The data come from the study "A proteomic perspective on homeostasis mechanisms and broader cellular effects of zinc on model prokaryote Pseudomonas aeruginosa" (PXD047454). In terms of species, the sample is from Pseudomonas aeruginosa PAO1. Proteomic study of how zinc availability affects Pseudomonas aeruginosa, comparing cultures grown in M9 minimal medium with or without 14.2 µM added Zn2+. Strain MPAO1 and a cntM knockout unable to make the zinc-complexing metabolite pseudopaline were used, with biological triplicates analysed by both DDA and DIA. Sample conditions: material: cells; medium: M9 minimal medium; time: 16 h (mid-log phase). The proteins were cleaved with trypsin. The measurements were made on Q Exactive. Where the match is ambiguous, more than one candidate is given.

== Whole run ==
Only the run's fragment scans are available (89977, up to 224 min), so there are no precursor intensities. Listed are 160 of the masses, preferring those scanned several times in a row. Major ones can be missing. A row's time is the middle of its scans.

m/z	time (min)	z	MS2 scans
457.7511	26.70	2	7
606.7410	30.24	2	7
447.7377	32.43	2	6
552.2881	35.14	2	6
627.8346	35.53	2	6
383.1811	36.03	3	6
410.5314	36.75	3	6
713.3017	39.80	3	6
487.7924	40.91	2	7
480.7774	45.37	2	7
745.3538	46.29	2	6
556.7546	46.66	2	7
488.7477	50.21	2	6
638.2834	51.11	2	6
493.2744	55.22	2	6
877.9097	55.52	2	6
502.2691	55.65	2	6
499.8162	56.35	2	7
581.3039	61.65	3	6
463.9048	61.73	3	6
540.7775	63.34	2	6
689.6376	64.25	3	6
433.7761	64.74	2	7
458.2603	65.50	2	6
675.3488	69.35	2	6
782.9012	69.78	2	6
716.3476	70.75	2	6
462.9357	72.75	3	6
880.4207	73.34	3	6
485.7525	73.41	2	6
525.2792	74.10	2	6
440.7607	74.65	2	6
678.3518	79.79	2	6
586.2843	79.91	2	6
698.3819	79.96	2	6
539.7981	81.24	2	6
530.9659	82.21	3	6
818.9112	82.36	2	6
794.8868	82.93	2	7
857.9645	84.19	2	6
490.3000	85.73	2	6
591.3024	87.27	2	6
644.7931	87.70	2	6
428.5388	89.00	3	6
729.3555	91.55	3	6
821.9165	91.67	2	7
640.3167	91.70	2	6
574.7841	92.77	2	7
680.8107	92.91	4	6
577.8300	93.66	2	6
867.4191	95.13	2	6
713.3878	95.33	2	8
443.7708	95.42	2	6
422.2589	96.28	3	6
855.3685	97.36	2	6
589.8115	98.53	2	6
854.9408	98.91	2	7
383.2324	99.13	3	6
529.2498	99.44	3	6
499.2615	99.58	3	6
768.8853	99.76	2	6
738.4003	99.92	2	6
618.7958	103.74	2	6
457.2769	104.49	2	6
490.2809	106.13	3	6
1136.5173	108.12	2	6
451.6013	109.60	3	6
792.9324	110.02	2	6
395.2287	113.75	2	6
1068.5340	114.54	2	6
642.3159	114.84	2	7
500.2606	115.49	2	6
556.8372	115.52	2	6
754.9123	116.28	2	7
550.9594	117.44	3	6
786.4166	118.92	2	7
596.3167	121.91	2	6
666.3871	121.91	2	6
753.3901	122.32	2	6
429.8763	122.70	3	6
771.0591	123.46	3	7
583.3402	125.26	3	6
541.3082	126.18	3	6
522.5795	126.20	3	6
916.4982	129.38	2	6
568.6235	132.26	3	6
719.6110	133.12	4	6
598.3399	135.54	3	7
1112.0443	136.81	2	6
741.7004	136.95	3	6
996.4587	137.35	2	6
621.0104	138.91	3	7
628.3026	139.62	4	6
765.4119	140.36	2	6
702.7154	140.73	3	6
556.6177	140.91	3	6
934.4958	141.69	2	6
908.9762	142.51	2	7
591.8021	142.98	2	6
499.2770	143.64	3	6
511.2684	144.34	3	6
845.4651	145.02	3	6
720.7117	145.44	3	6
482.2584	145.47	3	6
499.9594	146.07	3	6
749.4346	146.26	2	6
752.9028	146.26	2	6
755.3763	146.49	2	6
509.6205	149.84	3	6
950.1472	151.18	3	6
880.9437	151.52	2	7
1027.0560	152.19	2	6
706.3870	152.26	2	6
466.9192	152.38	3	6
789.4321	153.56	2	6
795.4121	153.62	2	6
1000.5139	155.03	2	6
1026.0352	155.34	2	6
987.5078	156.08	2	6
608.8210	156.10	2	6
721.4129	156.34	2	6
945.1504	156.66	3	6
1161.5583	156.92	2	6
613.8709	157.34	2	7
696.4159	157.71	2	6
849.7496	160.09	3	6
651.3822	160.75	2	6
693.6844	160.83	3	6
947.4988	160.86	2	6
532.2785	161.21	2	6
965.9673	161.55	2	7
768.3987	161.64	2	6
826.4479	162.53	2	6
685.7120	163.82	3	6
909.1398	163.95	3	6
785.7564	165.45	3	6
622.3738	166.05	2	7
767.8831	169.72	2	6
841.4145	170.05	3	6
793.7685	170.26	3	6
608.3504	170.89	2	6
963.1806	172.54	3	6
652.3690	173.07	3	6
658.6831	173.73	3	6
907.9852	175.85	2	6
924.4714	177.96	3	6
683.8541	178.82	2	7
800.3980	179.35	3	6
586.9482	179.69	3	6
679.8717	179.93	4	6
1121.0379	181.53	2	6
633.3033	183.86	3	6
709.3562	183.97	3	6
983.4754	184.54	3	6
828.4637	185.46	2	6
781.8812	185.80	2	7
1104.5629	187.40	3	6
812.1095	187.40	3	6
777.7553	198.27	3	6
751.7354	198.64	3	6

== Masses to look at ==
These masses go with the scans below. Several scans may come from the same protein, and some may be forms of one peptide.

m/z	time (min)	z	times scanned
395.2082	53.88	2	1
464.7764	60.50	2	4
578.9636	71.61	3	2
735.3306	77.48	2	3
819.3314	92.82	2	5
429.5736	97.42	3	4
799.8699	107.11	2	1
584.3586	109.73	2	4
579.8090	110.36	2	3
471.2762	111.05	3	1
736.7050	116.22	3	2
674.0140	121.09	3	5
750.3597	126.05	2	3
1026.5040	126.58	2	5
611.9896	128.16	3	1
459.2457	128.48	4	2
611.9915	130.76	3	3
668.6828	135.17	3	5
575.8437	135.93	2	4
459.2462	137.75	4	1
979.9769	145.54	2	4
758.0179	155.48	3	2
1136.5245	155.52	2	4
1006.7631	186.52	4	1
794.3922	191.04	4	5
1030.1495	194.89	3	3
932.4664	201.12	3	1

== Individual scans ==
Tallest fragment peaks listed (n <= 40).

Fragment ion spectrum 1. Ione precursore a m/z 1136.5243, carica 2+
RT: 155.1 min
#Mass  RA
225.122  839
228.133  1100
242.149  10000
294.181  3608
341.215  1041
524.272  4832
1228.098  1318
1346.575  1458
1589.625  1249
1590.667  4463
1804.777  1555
Annotation: 294.18 is y2; 524.27 is y4; 1589.63 is y13; 242.15 is b2; 341.22 is b3; 225.12 is b2-NH3; 228.13 is internal-QV
Peptide call: LQVQTLDENC[Carbamidomethyl]DDFGITEFK (prob. 0.90)
From: 3-isopropylmalate dehydratase large subunit (leuC, Q9HZA3)

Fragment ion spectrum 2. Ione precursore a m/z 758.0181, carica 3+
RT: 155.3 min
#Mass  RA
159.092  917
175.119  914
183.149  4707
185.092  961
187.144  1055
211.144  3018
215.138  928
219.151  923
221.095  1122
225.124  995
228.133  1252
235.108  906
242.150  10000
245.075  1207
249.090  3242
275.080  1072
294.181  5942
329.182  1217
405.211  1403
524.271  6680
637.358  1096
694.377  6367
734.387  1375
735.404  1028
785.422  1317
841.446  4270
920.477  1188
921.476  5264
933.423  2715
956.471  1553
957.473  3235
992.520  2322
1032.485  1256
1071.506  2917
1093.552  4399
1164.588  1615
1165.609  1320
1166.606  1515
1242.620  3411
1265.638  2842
Same neutral mass as scan 1, in a different charge state and at about the same time. Recurring here: scan 1's b2, y2 and y4.
Annotation: 294.18 is y2; 524.27 is y4; 637.36 is y5; 694.38 is y6; 841.45 is y7; 956.47 is y8; 1071.51 is y9; 242.15 is b2; 405.21 is y3-H2O; 225.12 is b2-NH3; 187.14 is internal-TL-CO; 215.14 is internal-TL; 228.13 is internal-QV; 245.08 is internal-DE; 275.08 is internal-NC[Carbamidomethyl]; 329.18 is internal-VQT
Peptide call: LQVQTLDENC[Carbamidomethyl]DDFGITEFK (prob. 0.90)
From: 3-isopropylmalate dehydratase large subunit (leuC, Q9HZA3)

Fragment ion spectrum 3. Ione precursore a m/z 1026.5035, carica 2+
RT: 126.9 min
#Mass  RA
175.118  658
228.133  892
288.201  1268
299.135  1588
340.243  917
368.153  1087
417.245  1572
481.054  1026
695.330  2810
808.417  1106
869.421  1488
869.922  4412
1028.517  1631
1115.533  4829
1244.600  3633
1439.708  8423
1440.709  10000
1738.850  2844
Annotation: 175.12 is y1; 288.20 is y2; 417.25 is y3; 695.33 is y5; 808.42 is y6; 1115.53 is y9; 1439.71 is y12; 869.42 is y16++; 228.13 is b2; 1244.60 is b13; 299.14 is internal-NSP; 1440.71 is y12 M+1
Peptide call: INSPGGSPVQSGYIYDEIR (prob. 0.99)
From: Probable peptidase (PA2973, Q9HZN1)

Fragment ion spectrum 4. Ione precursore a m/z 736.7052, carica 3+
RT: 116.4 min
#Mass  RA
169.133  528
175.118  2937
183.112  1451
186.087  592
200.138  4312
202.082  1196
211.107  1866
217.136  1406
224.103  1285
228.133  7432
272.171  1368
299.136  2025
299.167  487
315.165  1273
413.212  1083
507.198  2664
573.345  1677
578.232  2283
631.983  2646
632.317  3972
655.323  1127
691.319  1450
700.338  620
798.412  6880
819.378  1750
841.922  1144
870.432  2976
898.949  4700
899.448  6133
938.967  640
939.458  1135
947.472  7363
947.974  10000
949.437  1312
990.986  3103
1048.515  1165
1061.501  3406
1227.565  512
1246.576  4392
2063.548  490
Compared with scan 3, the neutral mass is about 156.10 Da heavier. Shared peaks include scan 3's b2 and y1. Moved by the same mass, divided by the ion's charge: that scan's y3 to 573.35 (y4 here), y16++ to 947.47 (y17++ here).
Annotation: 175.12 is y1; 573.35 is y4; 798.41 is y13++; 841.92 is y14++; 870.43 is y15++; 898.95 is y16++; 947.47 is y17++; 631.98 is y17+++; 990.99 is y18++; 228.13 is b2; 315.17 is b3; 938.97 is y17-NH3++; 211.11 is b2-NH3; 1227.57 is b13-NH3; 200.14 is a2; 202.08 is internal-NS; 299.14 is internal-NSP; 632.32 is y17+++ M+1; 899.45 is y16++ M+1; 947.97 is y17++ M+1
Peptide call: INSPGGSPVQSGYIYDEIRR (prob. 0.90)
From: Probable peptidase (PA2973, Q9HZN1)
Probable second peptide in the scan: NLGQIEQLAGC[Carbamidomethyl]DR (2+, m/z 737.36): 413.21 is b4; 507.20 is y4; 578.23 is y5; 691.32 is y6; 819.38 is y7; 1061.50 is y9; 1246.58 is y11

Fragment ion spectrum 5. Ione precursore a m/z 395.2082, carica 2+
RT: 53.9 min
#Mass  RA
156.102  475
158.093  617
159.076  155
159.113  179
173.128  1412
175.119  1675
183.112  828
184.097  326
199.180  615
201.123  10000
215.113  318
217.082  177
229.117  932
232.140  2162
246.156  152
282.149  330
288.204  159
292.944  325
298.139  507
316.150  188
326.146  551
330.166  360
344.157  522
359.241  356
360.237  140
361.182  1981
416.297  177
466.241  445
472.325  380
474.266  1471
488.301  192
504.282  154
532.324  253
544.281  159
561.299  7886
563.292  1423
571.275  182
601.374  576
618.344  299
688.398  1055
Annotation: 175.12 is y1; 232.14 is y2; 361.18 is y3; 474.27 is y4; 561.30 is y5; 229.12 is b2; 316.15 is b3; 158.09 is y1-NH3; 215.11 is y2-NH3; 344.16 is y3-NH3; 298.14 is b3-H2O; 201.12 is a2; 330.17 is internal-SIE
Peptide call: DLSIEGR (prob. 0.85)
From: 3-isopropylmalate dehydratase large subunit (leuC, Q9HZA3)

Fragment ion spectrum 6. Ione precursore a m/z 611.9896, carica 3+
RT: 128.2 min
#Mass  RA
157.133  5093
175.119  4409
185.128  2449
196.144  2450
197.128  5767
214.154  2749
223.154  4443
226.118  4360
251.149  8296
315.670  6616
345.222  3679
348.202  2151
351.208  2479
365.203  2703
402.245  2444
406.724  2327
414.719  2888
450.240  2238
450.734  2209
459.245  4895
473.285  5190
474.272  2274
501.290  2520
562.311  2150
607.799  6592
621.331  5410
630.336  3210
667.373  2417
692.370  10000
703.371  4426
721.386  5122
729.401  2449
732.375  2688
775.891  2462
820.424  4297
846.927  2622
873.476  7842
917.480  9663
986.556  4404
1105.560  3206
Annotation: 175.12 is y1; 345.22 is y3; 621.33 is y5; 692.37 is y6; 820.42 is y7; 1105.56 is y10; 251.15 is b2; 501.29 is b4; 630.34 is b5; 315.67 is b5++; 729.40 is b6; 365.20 is b6++; 917.48 is b8; 459.25 is b8++; 450.73 is y8-NH3++; 406.72 is b7-H2O++; 450.24 is b8-H2O++; 223.15 is a2; 226.12 is internal-PQ
Peptide call: HILHEVTSPQAFEGLR (prob. 0.99)
From: 3-isopropylmalate dehydratase large subunit (leuC, Q9HZA3)

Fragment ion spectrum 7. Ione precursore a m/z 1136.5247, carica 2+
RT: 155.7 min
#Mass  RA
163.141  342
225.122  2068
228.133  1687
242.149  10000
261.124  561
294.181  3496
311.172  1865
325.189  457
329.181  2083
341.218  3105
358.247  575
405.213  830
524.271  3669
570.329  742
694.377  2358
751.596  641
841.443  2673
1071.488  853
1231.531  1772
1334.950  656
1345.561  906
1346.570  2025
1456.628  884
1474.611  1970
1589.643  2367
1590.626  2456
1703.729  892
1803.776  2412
Same precursor as scan 1. Shared peaks include scan 1's b2, b3, y2, y4 and y13.
Annotation: 294.18 is y2; 524.27 is y4; 694.38 is y6; 841.44 is y7; 1071.49 is y9; 1231.53 is y10; 1345.56 is y11; 1474.61 is y12; 1589.64 is y13; 1803.78 is y15; 242.15 is b2; 341.22 is b3; 570.33 is b5; 405.21 is y3-H2O; 225.12 is b2-NH3; 228.13 is internal-QV; 311.17 is internal-VQT-H2O; 329.18 is internal-VQT
Peptide call: LQVQTLDENC[Carbamidomethyl]DDFGITEFK (prob. 0.99)
From: 3-isopropylmalate dehydratase large subunit (leuC, Q9HZA3)

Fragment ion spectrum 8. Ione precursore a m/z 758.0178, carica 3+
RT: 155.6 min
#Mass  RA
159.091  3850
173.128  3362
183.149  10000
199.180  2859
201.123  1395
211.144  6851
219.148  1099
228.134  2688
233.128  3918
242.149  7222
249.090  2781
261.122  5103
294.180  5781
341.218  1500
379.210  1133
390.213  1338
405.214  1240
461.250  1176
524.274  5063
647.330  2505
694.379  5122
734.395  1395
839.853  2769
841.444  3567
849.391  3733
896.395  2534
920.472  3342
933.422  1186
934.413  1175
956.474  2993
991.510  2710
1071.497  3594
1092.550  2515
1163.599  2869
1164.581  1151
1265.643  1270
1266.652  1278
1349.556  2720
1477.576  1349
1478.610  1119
The same precursor as scan 2 and at about the same time. The peaks in common include scan 2's b2, y2, y4, y6, y7, y8 and y9.
Annotation: 294.18 is y2; 524.27 is y4; 694.38 is y6; 841.44 is y7; 956.47 is y8; 1071.50 is y9; 242.15 is b2; 341.22 is b3; 405.21 is y3-H2O
Peptide call: LQVQTLDENC[Carbamidomethyl]DDFGITEFK (prob. 0.90)
From: 3-isopropylmalate dehydratase large subunit (leuC, Q9HZA3)

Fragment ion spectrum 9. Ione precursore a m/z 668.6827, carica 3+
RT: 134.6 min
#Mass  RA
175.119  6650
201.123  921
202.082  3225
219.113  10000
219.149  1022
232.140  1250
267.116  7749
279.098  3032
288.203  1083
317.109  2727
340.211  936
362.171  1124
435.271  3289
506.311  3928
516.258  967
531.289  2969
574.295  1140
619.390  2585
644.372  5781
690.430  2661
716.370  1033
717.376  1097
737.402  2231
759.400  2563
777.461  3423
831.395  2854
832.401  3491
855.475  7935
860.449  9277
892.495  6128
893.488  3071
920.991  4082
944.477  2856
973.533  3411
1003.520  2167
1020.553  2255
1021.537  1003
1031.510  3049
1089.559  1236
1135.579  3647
Annotation: 175.12 is y1; 531.29 is y4; 644.37 is y5; 759.40 is y6; 860.45 is y7; 973.53 is y8; 855.48 is y15++; 920.99 is y16++; 1031.51 is b9; 516.26 is b9++; 267.12 is a2; 1003.52 is a9
Peptide call: YMGLRPNQAITDIQLDR (prob. 0.99)
From: 3-isopropylmalate dehydratase large subunit (leuC, Q9HZA3)
Probable second peptide in the scan: SNDQDSALAFLR (2+, m/z 668.83): 202.08 is b2; 288.20 is y2; 317.11 is b3; 435.27 is y3; 506.31 is y4; 619.39 is y5; 690.43 is y6; 777.46 is y7; 892.50 is y8; 1020.55 is y9; 1135.58 is y10

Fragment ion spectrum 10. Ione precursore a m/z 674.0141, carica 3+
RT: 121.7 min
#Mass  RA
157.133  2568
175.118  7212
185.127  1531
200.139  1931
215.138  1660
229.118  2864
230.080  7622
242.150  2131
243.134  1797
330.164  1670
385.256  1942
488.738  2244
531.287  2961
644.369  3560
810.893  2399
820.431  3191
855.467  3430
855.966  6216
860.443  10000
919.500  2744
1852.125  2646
Relative to scan 9, this peptide measures about 15.99 Da heavier. Recurring here: scan 9's y1, y4, y5, y7 and y15++.
Annotation: 175.12 is y1; 531.29 is y4; 644.37 is y5; 860.44 is y7; 855.47 is y15++; 488.74 is b8++; 157.13 is internal-AI-CO; 185.13 is internal-AI; 215.14 is internal-IT; 229.12 is internal-DI; 242.15 is internal-IQ; 330.16 is internal-ITD; 855.97 is y15++ M+1
Peptide call: YM[Oxidation]GLRPNQAITDIQLDR (prob. 0.90)
From: 3-isopropylmalate dehydratase large subunit (leuC, Q9HZA3)

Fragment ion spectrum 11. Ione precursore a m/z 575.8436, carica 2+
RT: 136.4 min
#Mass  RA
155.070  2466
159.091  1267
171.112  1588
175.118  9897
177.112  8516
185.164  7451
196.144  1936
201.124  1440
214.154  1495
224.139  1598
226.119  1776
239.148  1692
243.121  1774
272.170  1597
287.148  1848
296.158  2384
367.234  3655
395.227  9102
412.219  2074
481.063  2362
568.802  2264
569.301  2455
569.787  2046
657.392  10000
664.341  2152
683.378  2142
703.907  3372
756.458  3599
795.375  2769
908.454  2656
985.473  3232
Annotation: 657.39 is y7; 756.46 is y8; 296.16 is b3; 395.23 is b4; 367.23 is a4; 412.22 is internal-PGSGL
Peptide call: [Gln->pyro-Glu]-QALVVPGSGLVK (prob. 0.90)
From: 3-isopropylmalate dehydratase large subunit (leuC, Q9HZA3)

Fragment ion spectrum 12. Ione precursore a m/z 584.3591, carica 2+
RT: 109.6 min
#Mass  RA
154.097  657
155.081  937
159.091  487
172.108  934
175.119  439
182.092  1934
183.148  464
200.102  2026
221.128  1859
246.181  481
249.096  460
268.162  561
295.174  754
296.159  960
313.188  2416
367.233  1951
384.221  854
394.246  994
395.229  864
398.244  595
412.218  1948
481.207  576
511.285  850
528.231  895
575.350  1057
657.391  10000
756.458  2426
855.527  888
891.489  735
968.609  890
Relative to scan 11, this peptide measures about 17.03 Da heavier. Shared peaks include that scan's y7 and y8. Moved by the same mass: scan 11's b3 to 313.19.
Annotation: 246.18 is y2; 657.39 is y7; 756.46 is y8; 855.53 is y9; 968.61 is y10; 200.10 is b2; 313.19 is b3; 182.09 is b2-H2O; 295.17 is b3-H2O; 296.16 is b3-NH3; 394.25 is b4-H2O; 395.23 is b4-NH3; 172.11 is a2; 575.35 is prec-H2O++; 155.08 is internal-PG; 412.22 is internal-PGSGL; 511.29 is internal-PGSGLV
Peptide call: QALVVPGSGLVK (prob. 0.90)
From: 3-isopropylmalate dehydratase large subunit (leuC, Q9HZA3)

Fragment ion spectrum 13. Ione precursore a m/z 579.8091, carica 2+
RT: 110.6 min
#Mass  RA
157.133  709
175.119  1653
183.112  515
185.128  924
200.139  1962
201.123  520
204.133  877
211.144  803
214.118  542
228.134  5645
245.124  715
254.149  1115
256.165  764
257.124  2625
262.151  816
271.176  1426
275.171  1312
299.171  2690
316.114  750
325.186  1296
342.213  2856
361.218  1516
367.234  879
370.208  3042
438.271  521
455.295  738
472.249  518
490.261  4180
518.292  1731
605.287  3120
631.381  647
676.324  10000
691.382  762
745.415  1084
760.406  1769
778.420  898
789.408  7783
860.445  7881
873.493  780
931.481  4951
Annotation: 175.12 is y1; 262.15 is y2; 361.22 is y3; 490.26 is y4; 605.29 is y5; 676.32 is y6; 789.41 is y7; 860.45 is y8; 931.48 is y9; 228.13 is b3; 299.17 is b4; 370.21 is b5; 245.12 is y2-NH3; 472.25 is y4-H2O; 200.14 is a3; 271.18 is a4; 342.21 is a5; 157.13 is internal-IA-CO; 185.13 is internal-IA; 256.17 is internal-IAA; 316.11 is internal-ADE
Peptide call: GGIAAIADEVSR (prob. 0.50) or GGLAAIADEVSR (prob. 0.50)
Leucine and isoleucine cannot be told apart here.
From: 3-isopropylmalate dehydratase large subunit (leuC, Q9HZA3)

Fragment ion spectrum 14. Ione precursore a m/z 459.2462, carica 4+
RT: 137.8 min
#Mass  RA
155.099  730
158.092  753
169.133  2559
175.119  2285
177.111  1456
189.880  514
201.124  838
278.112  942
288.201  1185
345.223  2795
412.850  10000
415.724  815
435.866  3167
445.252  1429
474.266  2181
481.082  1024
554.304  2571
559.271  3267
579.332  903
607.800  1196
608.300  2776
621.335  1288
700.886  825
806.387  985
Same neutral mass as scan 6, at another charge, but 10 min later. Shared peaks include scan 6's y1, y3 and y5.
Annotation: 175.12 is y1; 288.20 is y2; 345.22 is y3; 474.27 is y4; 621.34 is y5; 415.72 is b7++; 158.09 is y1-NH3
Peptide call: HILHEVTSPQAFEGLR (prob. 0.90)
From: 3-isopropylmalate dehydratase large subunit (leuC, Q9HZA3)

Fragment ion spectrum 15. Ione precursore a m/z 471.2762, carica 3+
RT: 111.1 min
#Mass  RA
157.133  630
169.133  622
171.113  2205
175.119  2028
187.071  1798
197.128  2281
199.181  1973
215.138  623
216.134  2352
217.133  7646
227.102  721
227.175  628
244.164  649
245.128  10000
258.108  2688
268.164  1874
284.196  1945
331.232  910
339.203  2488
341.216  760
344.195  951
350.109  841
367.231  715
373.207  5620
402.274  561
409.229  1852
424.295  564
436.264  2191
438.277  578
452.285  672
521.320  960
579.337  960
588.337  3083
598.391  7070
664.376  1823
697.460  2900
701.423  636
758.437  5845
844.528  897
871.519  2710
Annotation: 373.21 is y3; 588.34 is y5; 701.42 is y6; 758.44 is y7; 871.52 is y8; 436.26 is y8++; 521.32 is y10++; 258.11 is b3; 284.20 is internal-LGL; 341.22 is internal-GLLG
Peptide call: AGELGLLGISKPEK (prob. 0.99)
From: Citronellyl-CoA dehydrogenase involved in catabolism of citronellol (atuD, Q9HZV8)

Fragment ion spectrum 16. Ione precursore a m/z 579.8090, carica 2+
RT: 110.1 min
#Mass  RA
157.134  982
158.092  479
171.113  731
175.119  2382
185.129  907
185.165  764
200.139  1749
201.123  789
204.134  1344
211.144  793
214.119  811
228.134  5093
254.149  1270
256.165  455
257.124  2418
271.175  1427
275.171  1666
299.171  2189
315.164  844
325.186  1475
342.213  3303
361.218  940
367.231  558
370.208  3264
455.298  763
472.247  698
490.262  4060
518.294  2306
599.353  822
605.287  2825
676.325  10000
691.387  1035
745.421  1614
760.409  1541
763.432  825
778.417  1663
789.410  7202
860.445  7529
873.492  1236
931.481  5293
Annotation: 175.12 is y1; 361.22 is y3; 490.26 is y4; 605.29 is y5; 676.33 is y6; 789.41 is y7; 860.45 is y8; 931.48 is y9; 228.13 is b3; 299.17 is b4; 370.21 is b5; 158.09 is y1-NH3; 472.25 is y4-H2O; 200.14 is a3; 271.18 is a4; 342.21 is a5; 157.13 is internal-IA-CO; 171.11 is internal-GI; 185.13 is internal-IA; 256.17 is internal-IAA
Peptide call: GGIAAIADEVSR (prob. 0.50) or GGLAAIADEVSR (prob. 0.50)
Leucine and isoleucine cannot be told apart here.
From: 3-isopropylmalate dehydratase large subunit (leuC, Q9HZA3)

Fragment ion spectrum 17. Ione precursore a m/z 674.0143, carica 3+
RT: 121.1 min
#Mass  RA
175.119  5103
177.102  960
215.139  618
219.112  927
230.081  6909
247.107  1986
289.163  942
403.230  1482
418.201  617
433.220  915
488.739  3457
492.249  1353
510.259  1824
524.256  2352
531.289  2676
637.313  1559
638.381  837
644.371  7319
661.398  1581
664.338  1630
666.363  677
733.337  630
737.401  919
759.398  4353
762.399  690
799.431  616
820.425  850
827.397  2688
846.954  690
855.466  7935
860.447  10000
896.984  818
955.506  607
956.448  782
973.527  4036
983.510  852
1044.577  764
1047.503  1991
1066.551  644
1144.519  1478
Same precursor as scan 10. Shared peaks include scan 10's b8++, y1, y4, y5, y7 and y15++.
Annotation: 175.12 is y1; 403.23 is y3; 531.29 is y4; 644.37 is y5; 759.40 is y6; 860.45 is y7; 973.53 is y8; 1044.58 is y9; 855.47 is y15++; 637.31 is b5; 488.74 is b8++; 1047.50 is b9; 524.26 is b9++; 846.95 is y15-NH3++; 247.11 is b2-CH4SO; 983.51 is b9-CH4SO; 215.14 is internal-IT
Peptide call: YM[Oxidation]GLRPNQAITDIQLDR (prob. 0.99)
From: 3-isopropylmalate dehydratase large subunit (leuC, Q9HZA3)

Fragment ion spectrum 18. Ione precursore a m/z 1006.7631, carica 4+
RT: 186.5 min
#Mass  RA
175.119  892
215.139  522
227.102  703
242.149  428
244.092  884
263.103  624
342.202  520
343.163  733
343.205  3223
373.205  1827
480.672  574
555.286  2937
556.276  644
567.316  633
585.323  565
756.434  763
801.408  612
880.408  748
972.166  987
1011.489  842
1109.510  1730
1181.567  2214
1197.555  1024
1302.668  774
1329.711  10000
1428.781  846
Annotation: 175.12 is y1; 343.21 is y3; 555.29 is y5; 1011.49 is y9; 263.10 is b2; 1302.67 is b12; 342.20 is internal-VEL; 343.16 is internal-VDQ
Peptide call: FDTVVELDAAQIKPQVSWGTSPEMVLAVDQNVPDPAR selected as M+1 (prob. 0.60)
From: 3-isopropylmalate dehydratase large subunit (leuC, Q9HZA3), if the peptide is right

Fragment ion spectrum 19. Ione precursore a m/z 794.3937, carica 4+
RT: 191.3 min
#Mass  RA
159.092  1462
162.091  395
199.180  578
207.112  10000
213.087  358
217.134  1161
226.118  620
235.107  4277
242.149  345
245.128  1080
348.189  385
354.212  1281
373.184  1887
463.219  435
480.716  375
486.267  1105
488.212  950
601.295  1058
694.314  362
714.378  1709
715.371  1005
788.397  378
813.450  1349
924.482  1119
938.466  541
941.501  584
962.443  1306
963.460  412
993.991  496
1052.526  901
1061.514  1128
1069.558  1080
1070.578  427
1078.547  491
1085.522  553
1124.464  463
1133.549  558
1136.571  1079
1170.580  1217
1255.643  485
Annotation: 486.27 is y4; 601.30 is y5; 714.38 is y6; 813.45 is y7; 941.50 is y8; 1069.56 is y9; 1255.64 is y10; 993.99 is y16++; 1170.58 is y19++; 235.11 is b2; 348.19 is b3; 463.22 is b4; 924.48 is y8-NH3; 1052.53 is y9-NH3; 207.11 is a2; 213.09 is internal-DP; 217.13 is internal-PF-CO; 226.12 is internal-QP; 245.13 is internal-PF; 354.21 is internal-PQK; 373.18 is internal-PFQ; 488.21 is internal-DPFQ; 159.09 is W immonium
Peptide call: SFLDPFQPQKPEETQFWQQVLDTTHK (prob. 0.90)
From: Probable peptidase (PA2973, Q9HZN1)

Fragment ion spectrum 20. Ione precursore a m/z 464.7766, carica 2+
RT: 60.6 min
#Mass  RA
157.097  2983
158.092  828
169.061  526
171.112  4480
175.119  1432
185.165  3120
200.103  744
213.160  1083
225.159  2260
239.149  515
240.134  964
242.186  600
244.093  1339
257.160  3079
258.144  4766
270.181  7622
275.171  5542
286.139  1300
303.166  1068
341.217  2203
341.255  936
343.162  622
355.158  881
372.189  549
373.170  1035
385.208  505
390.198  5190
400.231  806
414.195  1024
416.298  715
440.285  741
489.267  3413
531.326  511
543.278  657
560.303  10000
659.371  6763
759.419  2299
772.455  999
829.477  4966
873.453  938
Annotation: 275.17 is y2; 390.20 is y3; 489.27 is y4; 560.30 is y5; 659.37 is y6; 772.46 is y7; 829.48 is y8; 157.10 is b2; 270.18 is b3; 440.29 is b5; 257.16 is y2-H2O; 258.14 is y2-NH3; 372.19 is y3-H2O; 373.17 is y3-NH3; 543.28 is y5-NH3; 242.19 is a3; 171.11 is internal-GL; 185.17 is internal-LV-CO; 213.16 is internal-LV; 244.09 is internal-DQ; 286.14 is internal-AVD; 341.22 is internal-GLVA; 343.16 is internal-VDQ; 385.21 is internal-VAVD; 414.20 is internal-AVDQ
Peptide call: VGLVAVDQK (prob. 0.99)
From: 3-isopropylmalate dehydratase large subunit (leuC, Q9HZA3)

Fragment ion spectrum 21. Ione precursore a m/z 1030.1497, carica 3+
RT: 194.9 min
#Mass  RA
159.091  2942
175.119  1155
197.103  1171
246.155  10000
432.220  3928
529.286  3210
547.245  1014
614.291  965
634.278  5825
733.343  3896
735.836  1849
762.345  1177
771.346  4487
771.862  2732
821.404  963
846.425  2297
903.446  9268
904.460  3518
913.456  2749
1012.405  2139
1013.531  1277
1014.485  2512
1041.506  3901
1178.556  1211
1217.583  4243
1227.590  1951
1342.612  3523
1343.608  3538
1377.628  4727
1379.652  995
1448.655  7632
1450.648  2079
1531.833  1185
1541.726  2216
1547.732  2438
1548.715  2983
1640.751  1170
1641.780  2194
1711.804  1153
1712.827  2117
Annotation: 175.12 is y1; 246.16 is y2; 432.22 is y4; 547.25 is y5; 634.28 is y6; 733.34 is y7; 846.43 is y8; 903.45 is y9; 1217.58 is y11; 1377.63 is y12; 1448.66 is y13; 1547.73 is y14; 529.29 is b5; 913.46 is b9; 1041.51 is b10; 1227.59 is b11; 614.29 is b11++; 1342.61 is b12; 735.84 is b13++; 1541.73 is b14; 771.35 is b14++; 1640.75 is b15; 1711.80 is b16; 1178.56 is b21++; 1014.49 is y10-NH3; 197.10 is b2-NH3; 762.35 is b14-H2O++; 159.09 is W immonium; 1343.61 is b12 M+1
Peptide call: GRPFAPSAEQWDQAVAC[Carbamidomethyl]WQGLVSDADAR (prob. 0.99)
From: 3-isopropylmalate dehydratase large subunit (leuC, Q9HZA3)

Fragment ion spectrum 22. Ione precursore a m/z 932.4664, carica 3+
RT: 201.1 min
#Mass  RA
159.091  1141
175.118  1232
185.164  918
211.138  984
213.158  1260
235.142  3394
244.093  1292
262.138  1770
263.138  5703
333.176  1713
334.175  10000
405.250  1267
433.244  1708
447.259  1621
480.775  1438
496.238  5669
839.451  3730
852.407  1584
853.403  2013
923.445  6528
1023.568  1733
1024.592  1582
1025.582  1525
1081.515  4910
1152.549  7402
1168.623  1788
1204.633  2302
Annotation: 262.14 is y2; 333.18 is y3; 496.24 is y4; 852.41 is y7; 923.45 is y8; 1081.52 is y10; 1152.55 is y11; 263.14 is b2; 334.18 is b3; 433.24 is b4; 235.14 is a2; 405.25 is a4; 185.16 is internal-VI-CO; 213.16 is internal-VI; 244.09 is internal-DQ; 447.26 is internal-YAVI
Peptide call: VYAVISDLGASGAYYIASAADQIYADK (prob. 0.90)
From: Probable peptidase (PA2973, Q9HZN1)

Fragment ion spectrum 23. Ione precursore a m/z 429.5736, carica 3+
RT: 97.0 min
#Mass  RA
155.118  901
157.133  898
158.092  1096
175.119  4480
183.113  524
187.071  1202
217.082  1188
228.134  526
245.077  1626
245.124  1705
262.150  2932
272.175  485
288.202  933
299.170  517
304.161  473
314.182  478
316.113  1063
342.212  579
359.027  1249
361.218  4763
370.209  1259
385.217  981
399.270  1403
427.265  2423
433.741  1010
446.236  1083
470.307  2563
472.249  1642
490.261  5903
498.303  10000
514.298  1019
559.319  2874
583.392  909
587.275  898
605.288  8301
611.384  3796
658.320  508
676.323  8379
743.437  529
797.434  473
Annotation: 175.12 is y1; 262.15 is y2; 361.22 is y3; 490.26 is y4; 605.29 is y5; 676.32 is y6; 427.27 is b5; 498.30 is b6; 611.38 is b7; 158.09 is y1-NH3; 245.12 is y2-NH3; 472.25 is y4-H2O; 587.28 is y5-H2O; 658.32 is y6-H2O; 399.27 is a5; 470.31 is a6; 583.39 is a7; 187.07 is internal-AD; 217.08 is internal-DE-CO; 228.13 is internal-GGI; 245.08 is internal-DE; 299.17 is internal-GGIA; 316.11 is internal-ADE
Peptide call: KGGIAAIADEVSR (prob. 0.50) or KGGLAAIADEVSR (prob. 0.50)
Leucine and isoleucine cannot be told apart here.
From: 3-isopropylmalate dehydratase large subunit (leuC, Q9HZA3)

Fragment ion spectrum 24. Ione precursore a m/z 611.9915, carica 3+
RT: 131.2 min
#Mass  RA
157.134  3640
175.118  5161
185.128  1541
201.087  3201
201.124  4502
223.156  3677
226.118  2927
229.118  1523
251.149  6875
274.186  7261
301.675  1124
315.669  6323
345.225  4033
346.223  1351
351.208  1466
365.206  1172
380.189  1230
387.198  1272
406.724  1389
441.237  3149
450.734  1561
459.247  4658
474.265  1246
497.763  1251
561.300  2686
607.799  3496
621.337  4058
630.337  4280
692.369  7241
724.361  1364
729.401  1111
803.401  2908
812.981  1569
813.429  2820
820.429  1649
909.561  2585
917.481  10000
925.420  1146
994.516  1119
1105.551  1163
Same neutral mass as scan 14, at another charge, but 7 min earlier. The peaks in common include scan 14's y1, y3, y4 and y5.
Annotation: 175.12 is y1; 345.23 is y3; 474.27 is y4; 621.34 is y5; 692.37 is y6; 820.43 is y7; 1105.55 is y10; 251.15 is b2; 630.34 is b5; 315.67 is b5++; 729.40 is b6; 365.21 is b6++; 917.48 is b8; 459.25 is b8++; 803.40 is y7-NH3; 450.73 is y8-NH3++; 346.22 is b3-H2O; 406.72 is b7-H2O++; 223.16 is a2; 201.12 is internal-VT; 226.12 is internal-PQ; 229.12 is internal-EV; 380.19 is internal-LHE
Peptide call: HILHEVTSPQAFEGLR (prob. 0.99)
From: 3-isopropylmalate dehydratase large subunit (leuC, Q9HZA3)

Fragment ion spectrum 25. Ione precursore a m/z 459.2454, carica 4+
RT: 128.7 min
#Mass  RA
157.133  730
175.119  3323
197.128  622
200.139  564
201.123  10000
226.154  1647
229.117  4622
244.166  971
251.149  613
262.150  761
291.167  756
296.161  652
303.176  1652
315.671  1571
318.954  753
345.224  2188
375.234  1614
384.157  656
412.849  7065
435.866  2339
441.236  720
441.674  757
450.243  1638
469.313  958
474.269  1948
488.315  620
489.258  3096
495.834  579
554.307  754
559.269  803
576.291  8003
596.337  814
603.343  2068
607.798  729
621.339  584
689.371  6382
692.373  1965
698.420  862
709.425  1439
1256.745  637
Same neutral mass as scan 24, in a different charge state, but 2 min earlier. Shared peaks include scan 24's b2, b5++, y1, y3, y4, y5 and y6.
Annotation: 175.12 is y1; 345.22 is y3; 474.27 is y4; 621.34 is y5; 692.37 is y6; 251.15 is b2; 315.67 is b5++; 450.24 is b8-H2O++
Peptide call: HILHEVTSPQAFEGLR (prob. 0.90)
From: 3-isopropylmalate dehydratase large subunit (leuC, Q9HZA3)
Probable second peptide in the scan: AIKDPALLQALASAPKPK (4+, m/z 458.78): 244.17 is y2; 469.31 is y4; 596.34 is b6; 698.42 is y7; 709.43 is b7

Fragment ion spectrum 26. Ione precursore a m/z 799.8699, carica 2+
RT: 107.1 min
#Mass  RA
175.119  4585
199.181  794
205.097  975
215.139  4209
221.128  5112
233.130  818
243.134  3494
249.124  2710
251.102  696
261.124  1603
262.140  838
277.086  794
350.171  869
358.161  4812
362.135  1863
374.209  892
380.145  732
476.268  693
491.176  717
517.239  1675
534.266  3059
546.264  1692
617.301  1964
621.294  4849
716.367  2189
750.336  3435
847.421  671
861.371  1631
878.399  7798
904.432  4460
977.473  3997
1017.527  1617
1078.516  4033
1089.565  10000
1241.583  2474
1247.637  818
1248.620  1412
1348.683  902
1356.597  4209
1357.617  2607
Annotation: 175.12 is y1; 534.27 is y4; 621.29 is y5; 750.34 is y6; 878.40 is y7; 977.47 is y8; 1078.52 is y9; 1241.58 is y10; 1356.60 is y11; 243.13 is b2; 358.16 is b3; 517.24 is y4-NH3; 861.37 is y7-NH3; 215.14 is a2; 362.14 is internal-DYT-H2O; 380.15 is internal-DYT
Peptide call: IEDYTVQESPFDR (prob. 0.99)
From: Probable peptidase (PA2973, Q9HZN1)
Probable second peptide in the scan: TFTSAPYIVAGNAER (2+, m/z 798.90): 249.12 is b2; 350.17 is b3; 546.26 is y5; 617.30 is y6; 716.37 is y7; 1089.57 is y10; 1247.64 is y12; 1348.68 is y13

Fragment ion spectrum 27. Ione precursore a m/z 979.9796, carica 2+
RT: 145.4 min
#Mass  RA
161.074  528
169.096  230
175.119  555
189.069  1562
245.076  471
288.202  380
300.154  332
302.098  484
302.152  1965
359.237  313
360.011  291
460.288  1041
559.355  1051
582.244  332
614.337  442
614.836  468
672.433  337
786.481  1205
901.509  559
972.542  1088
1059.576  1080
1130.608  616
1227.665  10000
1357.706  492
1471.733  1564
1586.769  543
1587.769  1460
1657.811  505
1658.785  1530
Annotation: 175.12 is y1; 288.20 is y2; 359.24 is y3; 460.29 is y4; 559.36 is y5; 672.43 is y6; 786.48 is y7; 901.51 is y8; 972.54 is y9; 1059.58 is y10; 1130.61 is y11; 1227.67 is y12; 614.34 is y12++; 1471.73 is y14; 1586.77 is y15; 1657.81 is y16; 189.07 is b2; 302.15 is b3; 161.07 is a2; 169.10 is internal-PA; 245.08 is internal-DE; 300.15 is internal-IAD; 302.10 is internal-ADD; 614.84 is y12++ M+1
Peptide call: GMIADDEPASADNIVTALR (prob. 0.99)
From: Probable peptidase (PA2973, Q9HZN1)

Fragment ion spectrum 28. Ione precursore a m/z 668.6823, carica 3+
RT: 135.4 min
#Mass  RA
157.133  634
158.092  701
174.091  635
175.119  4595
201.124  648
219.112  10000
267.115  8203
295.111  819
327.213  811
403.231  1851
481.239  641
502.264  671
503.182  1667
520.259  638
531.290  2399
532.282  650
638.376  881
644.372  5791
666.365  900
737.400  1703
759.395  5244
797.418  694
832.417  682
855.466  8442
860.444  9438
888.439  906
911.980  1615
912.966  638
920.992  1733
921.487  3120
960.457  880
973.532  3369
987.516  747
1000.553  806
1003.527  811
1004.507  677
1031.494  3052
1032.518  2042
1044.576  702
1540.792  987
The same precursor as scan 9. The peaks in common include that scan's y1, y4, y5, y6, y7, y8, y15++ and y16++.
Annotation: 175.12 is y1; 403.23 is y3; 531.29 is y4; 644.37 is y5; 759.40 is y6; 860.44 is y7; 973.53 is y8; 1044.58 is y9; 855.47 is y15++; 920.99 is y16++; 295.11 is b2; 832.42 is b7; 960.46 is b8; 1031.49 is b9; 158.09 is y1-NH3; 911.98 is y16-H2O++; 267.12 is a2; 327.21 is internal-GLR; 921.49 is y16++ M+1
Peptide call: YMGLRPNQAITDIQLDR (prob. 0.99)
From: 3-isopropylmalate dehydratase large subunit (leuC, Q9HZA3)

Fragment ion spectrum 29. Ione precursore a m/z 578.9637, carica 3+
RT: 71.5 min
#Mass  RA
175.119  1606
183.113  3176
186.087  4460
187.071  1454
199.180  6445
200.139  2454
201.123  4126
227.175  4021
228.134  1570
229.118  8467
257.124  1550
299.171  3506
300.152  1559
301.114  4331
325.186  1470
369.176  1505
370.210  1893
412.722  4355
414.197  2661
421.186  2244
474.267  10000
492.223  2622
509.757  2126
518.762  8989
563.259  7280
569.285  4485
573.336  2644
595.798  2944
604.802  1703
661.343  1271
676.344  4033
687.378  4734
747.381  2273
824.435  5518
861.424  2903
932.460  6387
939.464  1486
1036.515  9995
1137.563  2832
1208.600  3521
Annotation: 175.12 is y1; 474.27 is y4; 573.34 is y5; 687.38 is y6; 824.44 is y7; 412.72 is y7++; 939.46 is y8; 1036.52 is y9; 518.76 is y9++; 1137.56 is y10; 569.29 is y10++; 1208.60 is y11; 604.80 is y11++; 661.34 is y12++; 229.12 is b2; 300.15 is b3; 414.20 is b4; 509.76 is y9-H2O++; 595.80 is y11-H2O++; 201.12 is a2; 186.09 is internal-AN; 187.07 is internal-DA; 200.14 is internal-NI-CO; 228.13 is internal-NI; 299.17 is internal-ANI; 301.11 is internal-DAN; 370.21 is internal-ANIA
Peptide call: IDANIATPDHNVPTTR (prob. 0.99)
From: 3-isopropylmalate dehydratase large subunit (leuC, Q9HZA3)
Probable second peptide in the scan: LLANAIAAC[Carbamidomethyl]NK (2+, m/z 579.82): 227.18 is b2; 421.19 is y3; 492.22 is y4; 563.26 is y5; 676.34 is y6; 747.38 is y7; 861.42 is y8; 932.46 is y9

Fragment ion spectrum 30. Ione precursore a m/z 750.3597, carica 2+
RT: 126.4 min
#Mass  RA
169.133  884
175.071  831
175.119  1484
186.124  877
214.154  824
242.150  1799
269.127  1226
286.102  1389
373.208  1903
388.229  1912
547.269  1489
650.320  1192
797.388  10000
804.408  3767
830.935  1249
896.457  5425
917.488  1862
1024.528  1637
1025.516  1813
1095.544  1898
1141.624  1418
Annotation: 175.12 is y1; 388.23 is y3; 650.32 is y5; 797.39 is y6; 896.46 is y7; 1024.53 is y8; 1095.54 is y9; 175.07 is b2; 286.10 is b3-H2O
Peptide call: SSETAQVFFDNVR (prob. 0.99)
From: Citronellyl-CoA dehydrogenase involved in catabolism of citronellol (atuD, Q9HZV8)

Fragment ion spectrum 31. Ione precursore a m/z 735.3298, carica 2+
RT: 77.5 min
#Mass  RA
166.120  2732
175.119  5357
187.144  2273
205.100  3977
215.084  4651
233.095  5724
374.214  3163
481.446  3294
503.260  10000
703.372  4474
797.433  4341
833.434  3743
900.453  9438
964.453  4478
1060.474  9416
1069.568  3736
Annotation: 175.12 is y1; 374.21 is y4; 503.26 is y5; 703.37 is y7; 964.45 is y9; 233.10 is b2; 900.45 is y9-CH4SO; 215.08 is b2-H2O; 205.10 is a2
Peptide call: MTIC[Carbamidomethyl]NM[Oxidation]SIEAGAR (prob. 0.99)
From: 3-isopropylmalate dehydratase large subunit (leuC, Q9HZA3)

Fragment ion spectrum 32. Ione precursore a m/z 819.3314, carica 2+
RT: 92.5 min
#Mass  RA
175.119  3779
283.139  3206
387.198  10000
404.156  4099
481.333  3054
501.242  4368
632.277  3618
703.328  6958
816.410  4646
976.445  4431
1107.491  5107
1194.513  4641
Annotation: 175.12 is y1; 387.20 is y3; 501.24 is y4; 632.28 is y5; 703.33 is y6; 816.41 is y7; 976.45 is y8; 1107.49 is y9; 1194.51 is y10
Peptide call: EPGC[Carbamidomethyl]SMC[Carbamidomethyl]LAMNPDR (prob. 0.99)
From: 3-isopropylmalate dehydratase large subunit (leuC, Q9HZA3)

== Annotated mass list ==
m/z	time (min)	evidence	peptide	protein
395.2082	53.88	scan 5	DLSIEGR	leuC
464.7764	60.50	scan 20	VGLVAVDQK	leuC
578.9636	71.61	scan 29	IDANIATPDHNVPTTR	leuC
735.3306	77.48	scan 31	MTIC[Carbamidomethyl]NM[Oxidation]SIEAGAR	leuC
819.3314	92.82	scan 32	EPGC[Carbamidomethyl]SMC[Carbamidomethyl]LAMNPDR	leuC
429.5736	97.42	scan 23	KGGIAAIADEVSR (I or L uncertain)	leuC
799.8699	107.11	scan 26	IEDYTVQESPFDR	Probable peptidase (Q9HZN1)
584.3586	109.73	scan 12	QALVVPGSGLVK	leuC
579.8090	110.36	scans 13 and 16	GGIAAIADEVSR (I or L uncertain)	leuC
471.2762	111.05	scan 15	AGELGLLGISKPEK	atuD
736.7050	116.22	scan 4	INSPGGSPVQSGYIYDEIRR	Probable peptidase (Q9HZN1)
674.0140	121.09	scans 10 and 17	YM[Oxidation]GLRPNQAITDIQLDR	leuC
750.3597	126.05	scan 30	SSETAQVFFDNVR	atuD
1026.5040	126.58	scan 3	INSPGGSPVQSGYIYDEIR	Probable peptidase (Q9HZN1)
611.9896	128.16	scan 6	HILHEVTSPQAFEGLR	leuC
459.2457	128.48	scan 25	HILHEVTSPQAFEGLR	leuC
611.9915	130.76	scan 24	HILHEVTSPQAFEGLR	leuC
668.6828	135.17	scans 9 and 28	YMGLRPNQAITDIQLDR	leuC
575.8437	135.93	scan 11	[Gln->pyro-Glu]-QALVVPGSGLVK	leuC
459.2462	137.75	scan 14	HILHEVTSPQAFEGLR	leuC
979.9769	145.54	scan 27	GMIADDEPASADNIVTALR	Probable peptidase (Q9HZN1)
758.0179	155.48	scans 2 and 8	LQVQTLDENC[Carbamidomethyl]DDFGITEFK	leuC
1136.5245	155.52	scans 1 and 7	LQVQTLDENC[Carbamidomethyl]DDFGITEFK	leuC
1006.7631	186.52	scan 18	FDTVVELDAAQIKPQVSWGTSPEMVLAVDQNVPDPAR selected as M+1 (uncertain)	leuC, if the peptide is right
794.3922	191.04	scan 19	SFLDPFQPQKPEETQFWQQVLDTTHK	Probable peptidase (Q9HZN1)
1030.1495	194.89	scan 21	GRPFAPSAEQWDQAVAC[Carbamidomethyl]WQGLVSDADAR	leuC
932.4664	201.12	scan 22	VYAVISDLGASGAYYIASAADQIYADK	Probable peptidase (Q9HZN1)

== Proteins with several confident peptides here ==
- Scans 1, 2, 5, 6, 7, 8, 9, 10, 11, 12, 13, 14, 16, 17, 20, 21, 23, 24, 25, 28, 29, 31 and 32: 12 peptides of 3-isopropylmalate dehydratase large subunit (leuC, Q9HZA3). These scans cover residues 31-46, 55-70, 74-105, 216-244, 251-278, 331-347, 379-390 and 411-424 of its 474 residues. Scan 18 may belong here too.
- Scans 3, 4, 19, 22, 26 and 27: 6 peptides of Probable peptidase (PA2973, Q9HZN1). These scans cover residues 81-99, 114-133, 143-169, 206-231 and 289-301 of its 326 residues.
- Scans 15 and 30: 2 peptides of Citronellyl-CoA dehydrogenase involved in catabolism of citronellol (atuD, Q9HZV8). These scans cover residues 44-57 and 206-218 of its 386 residues.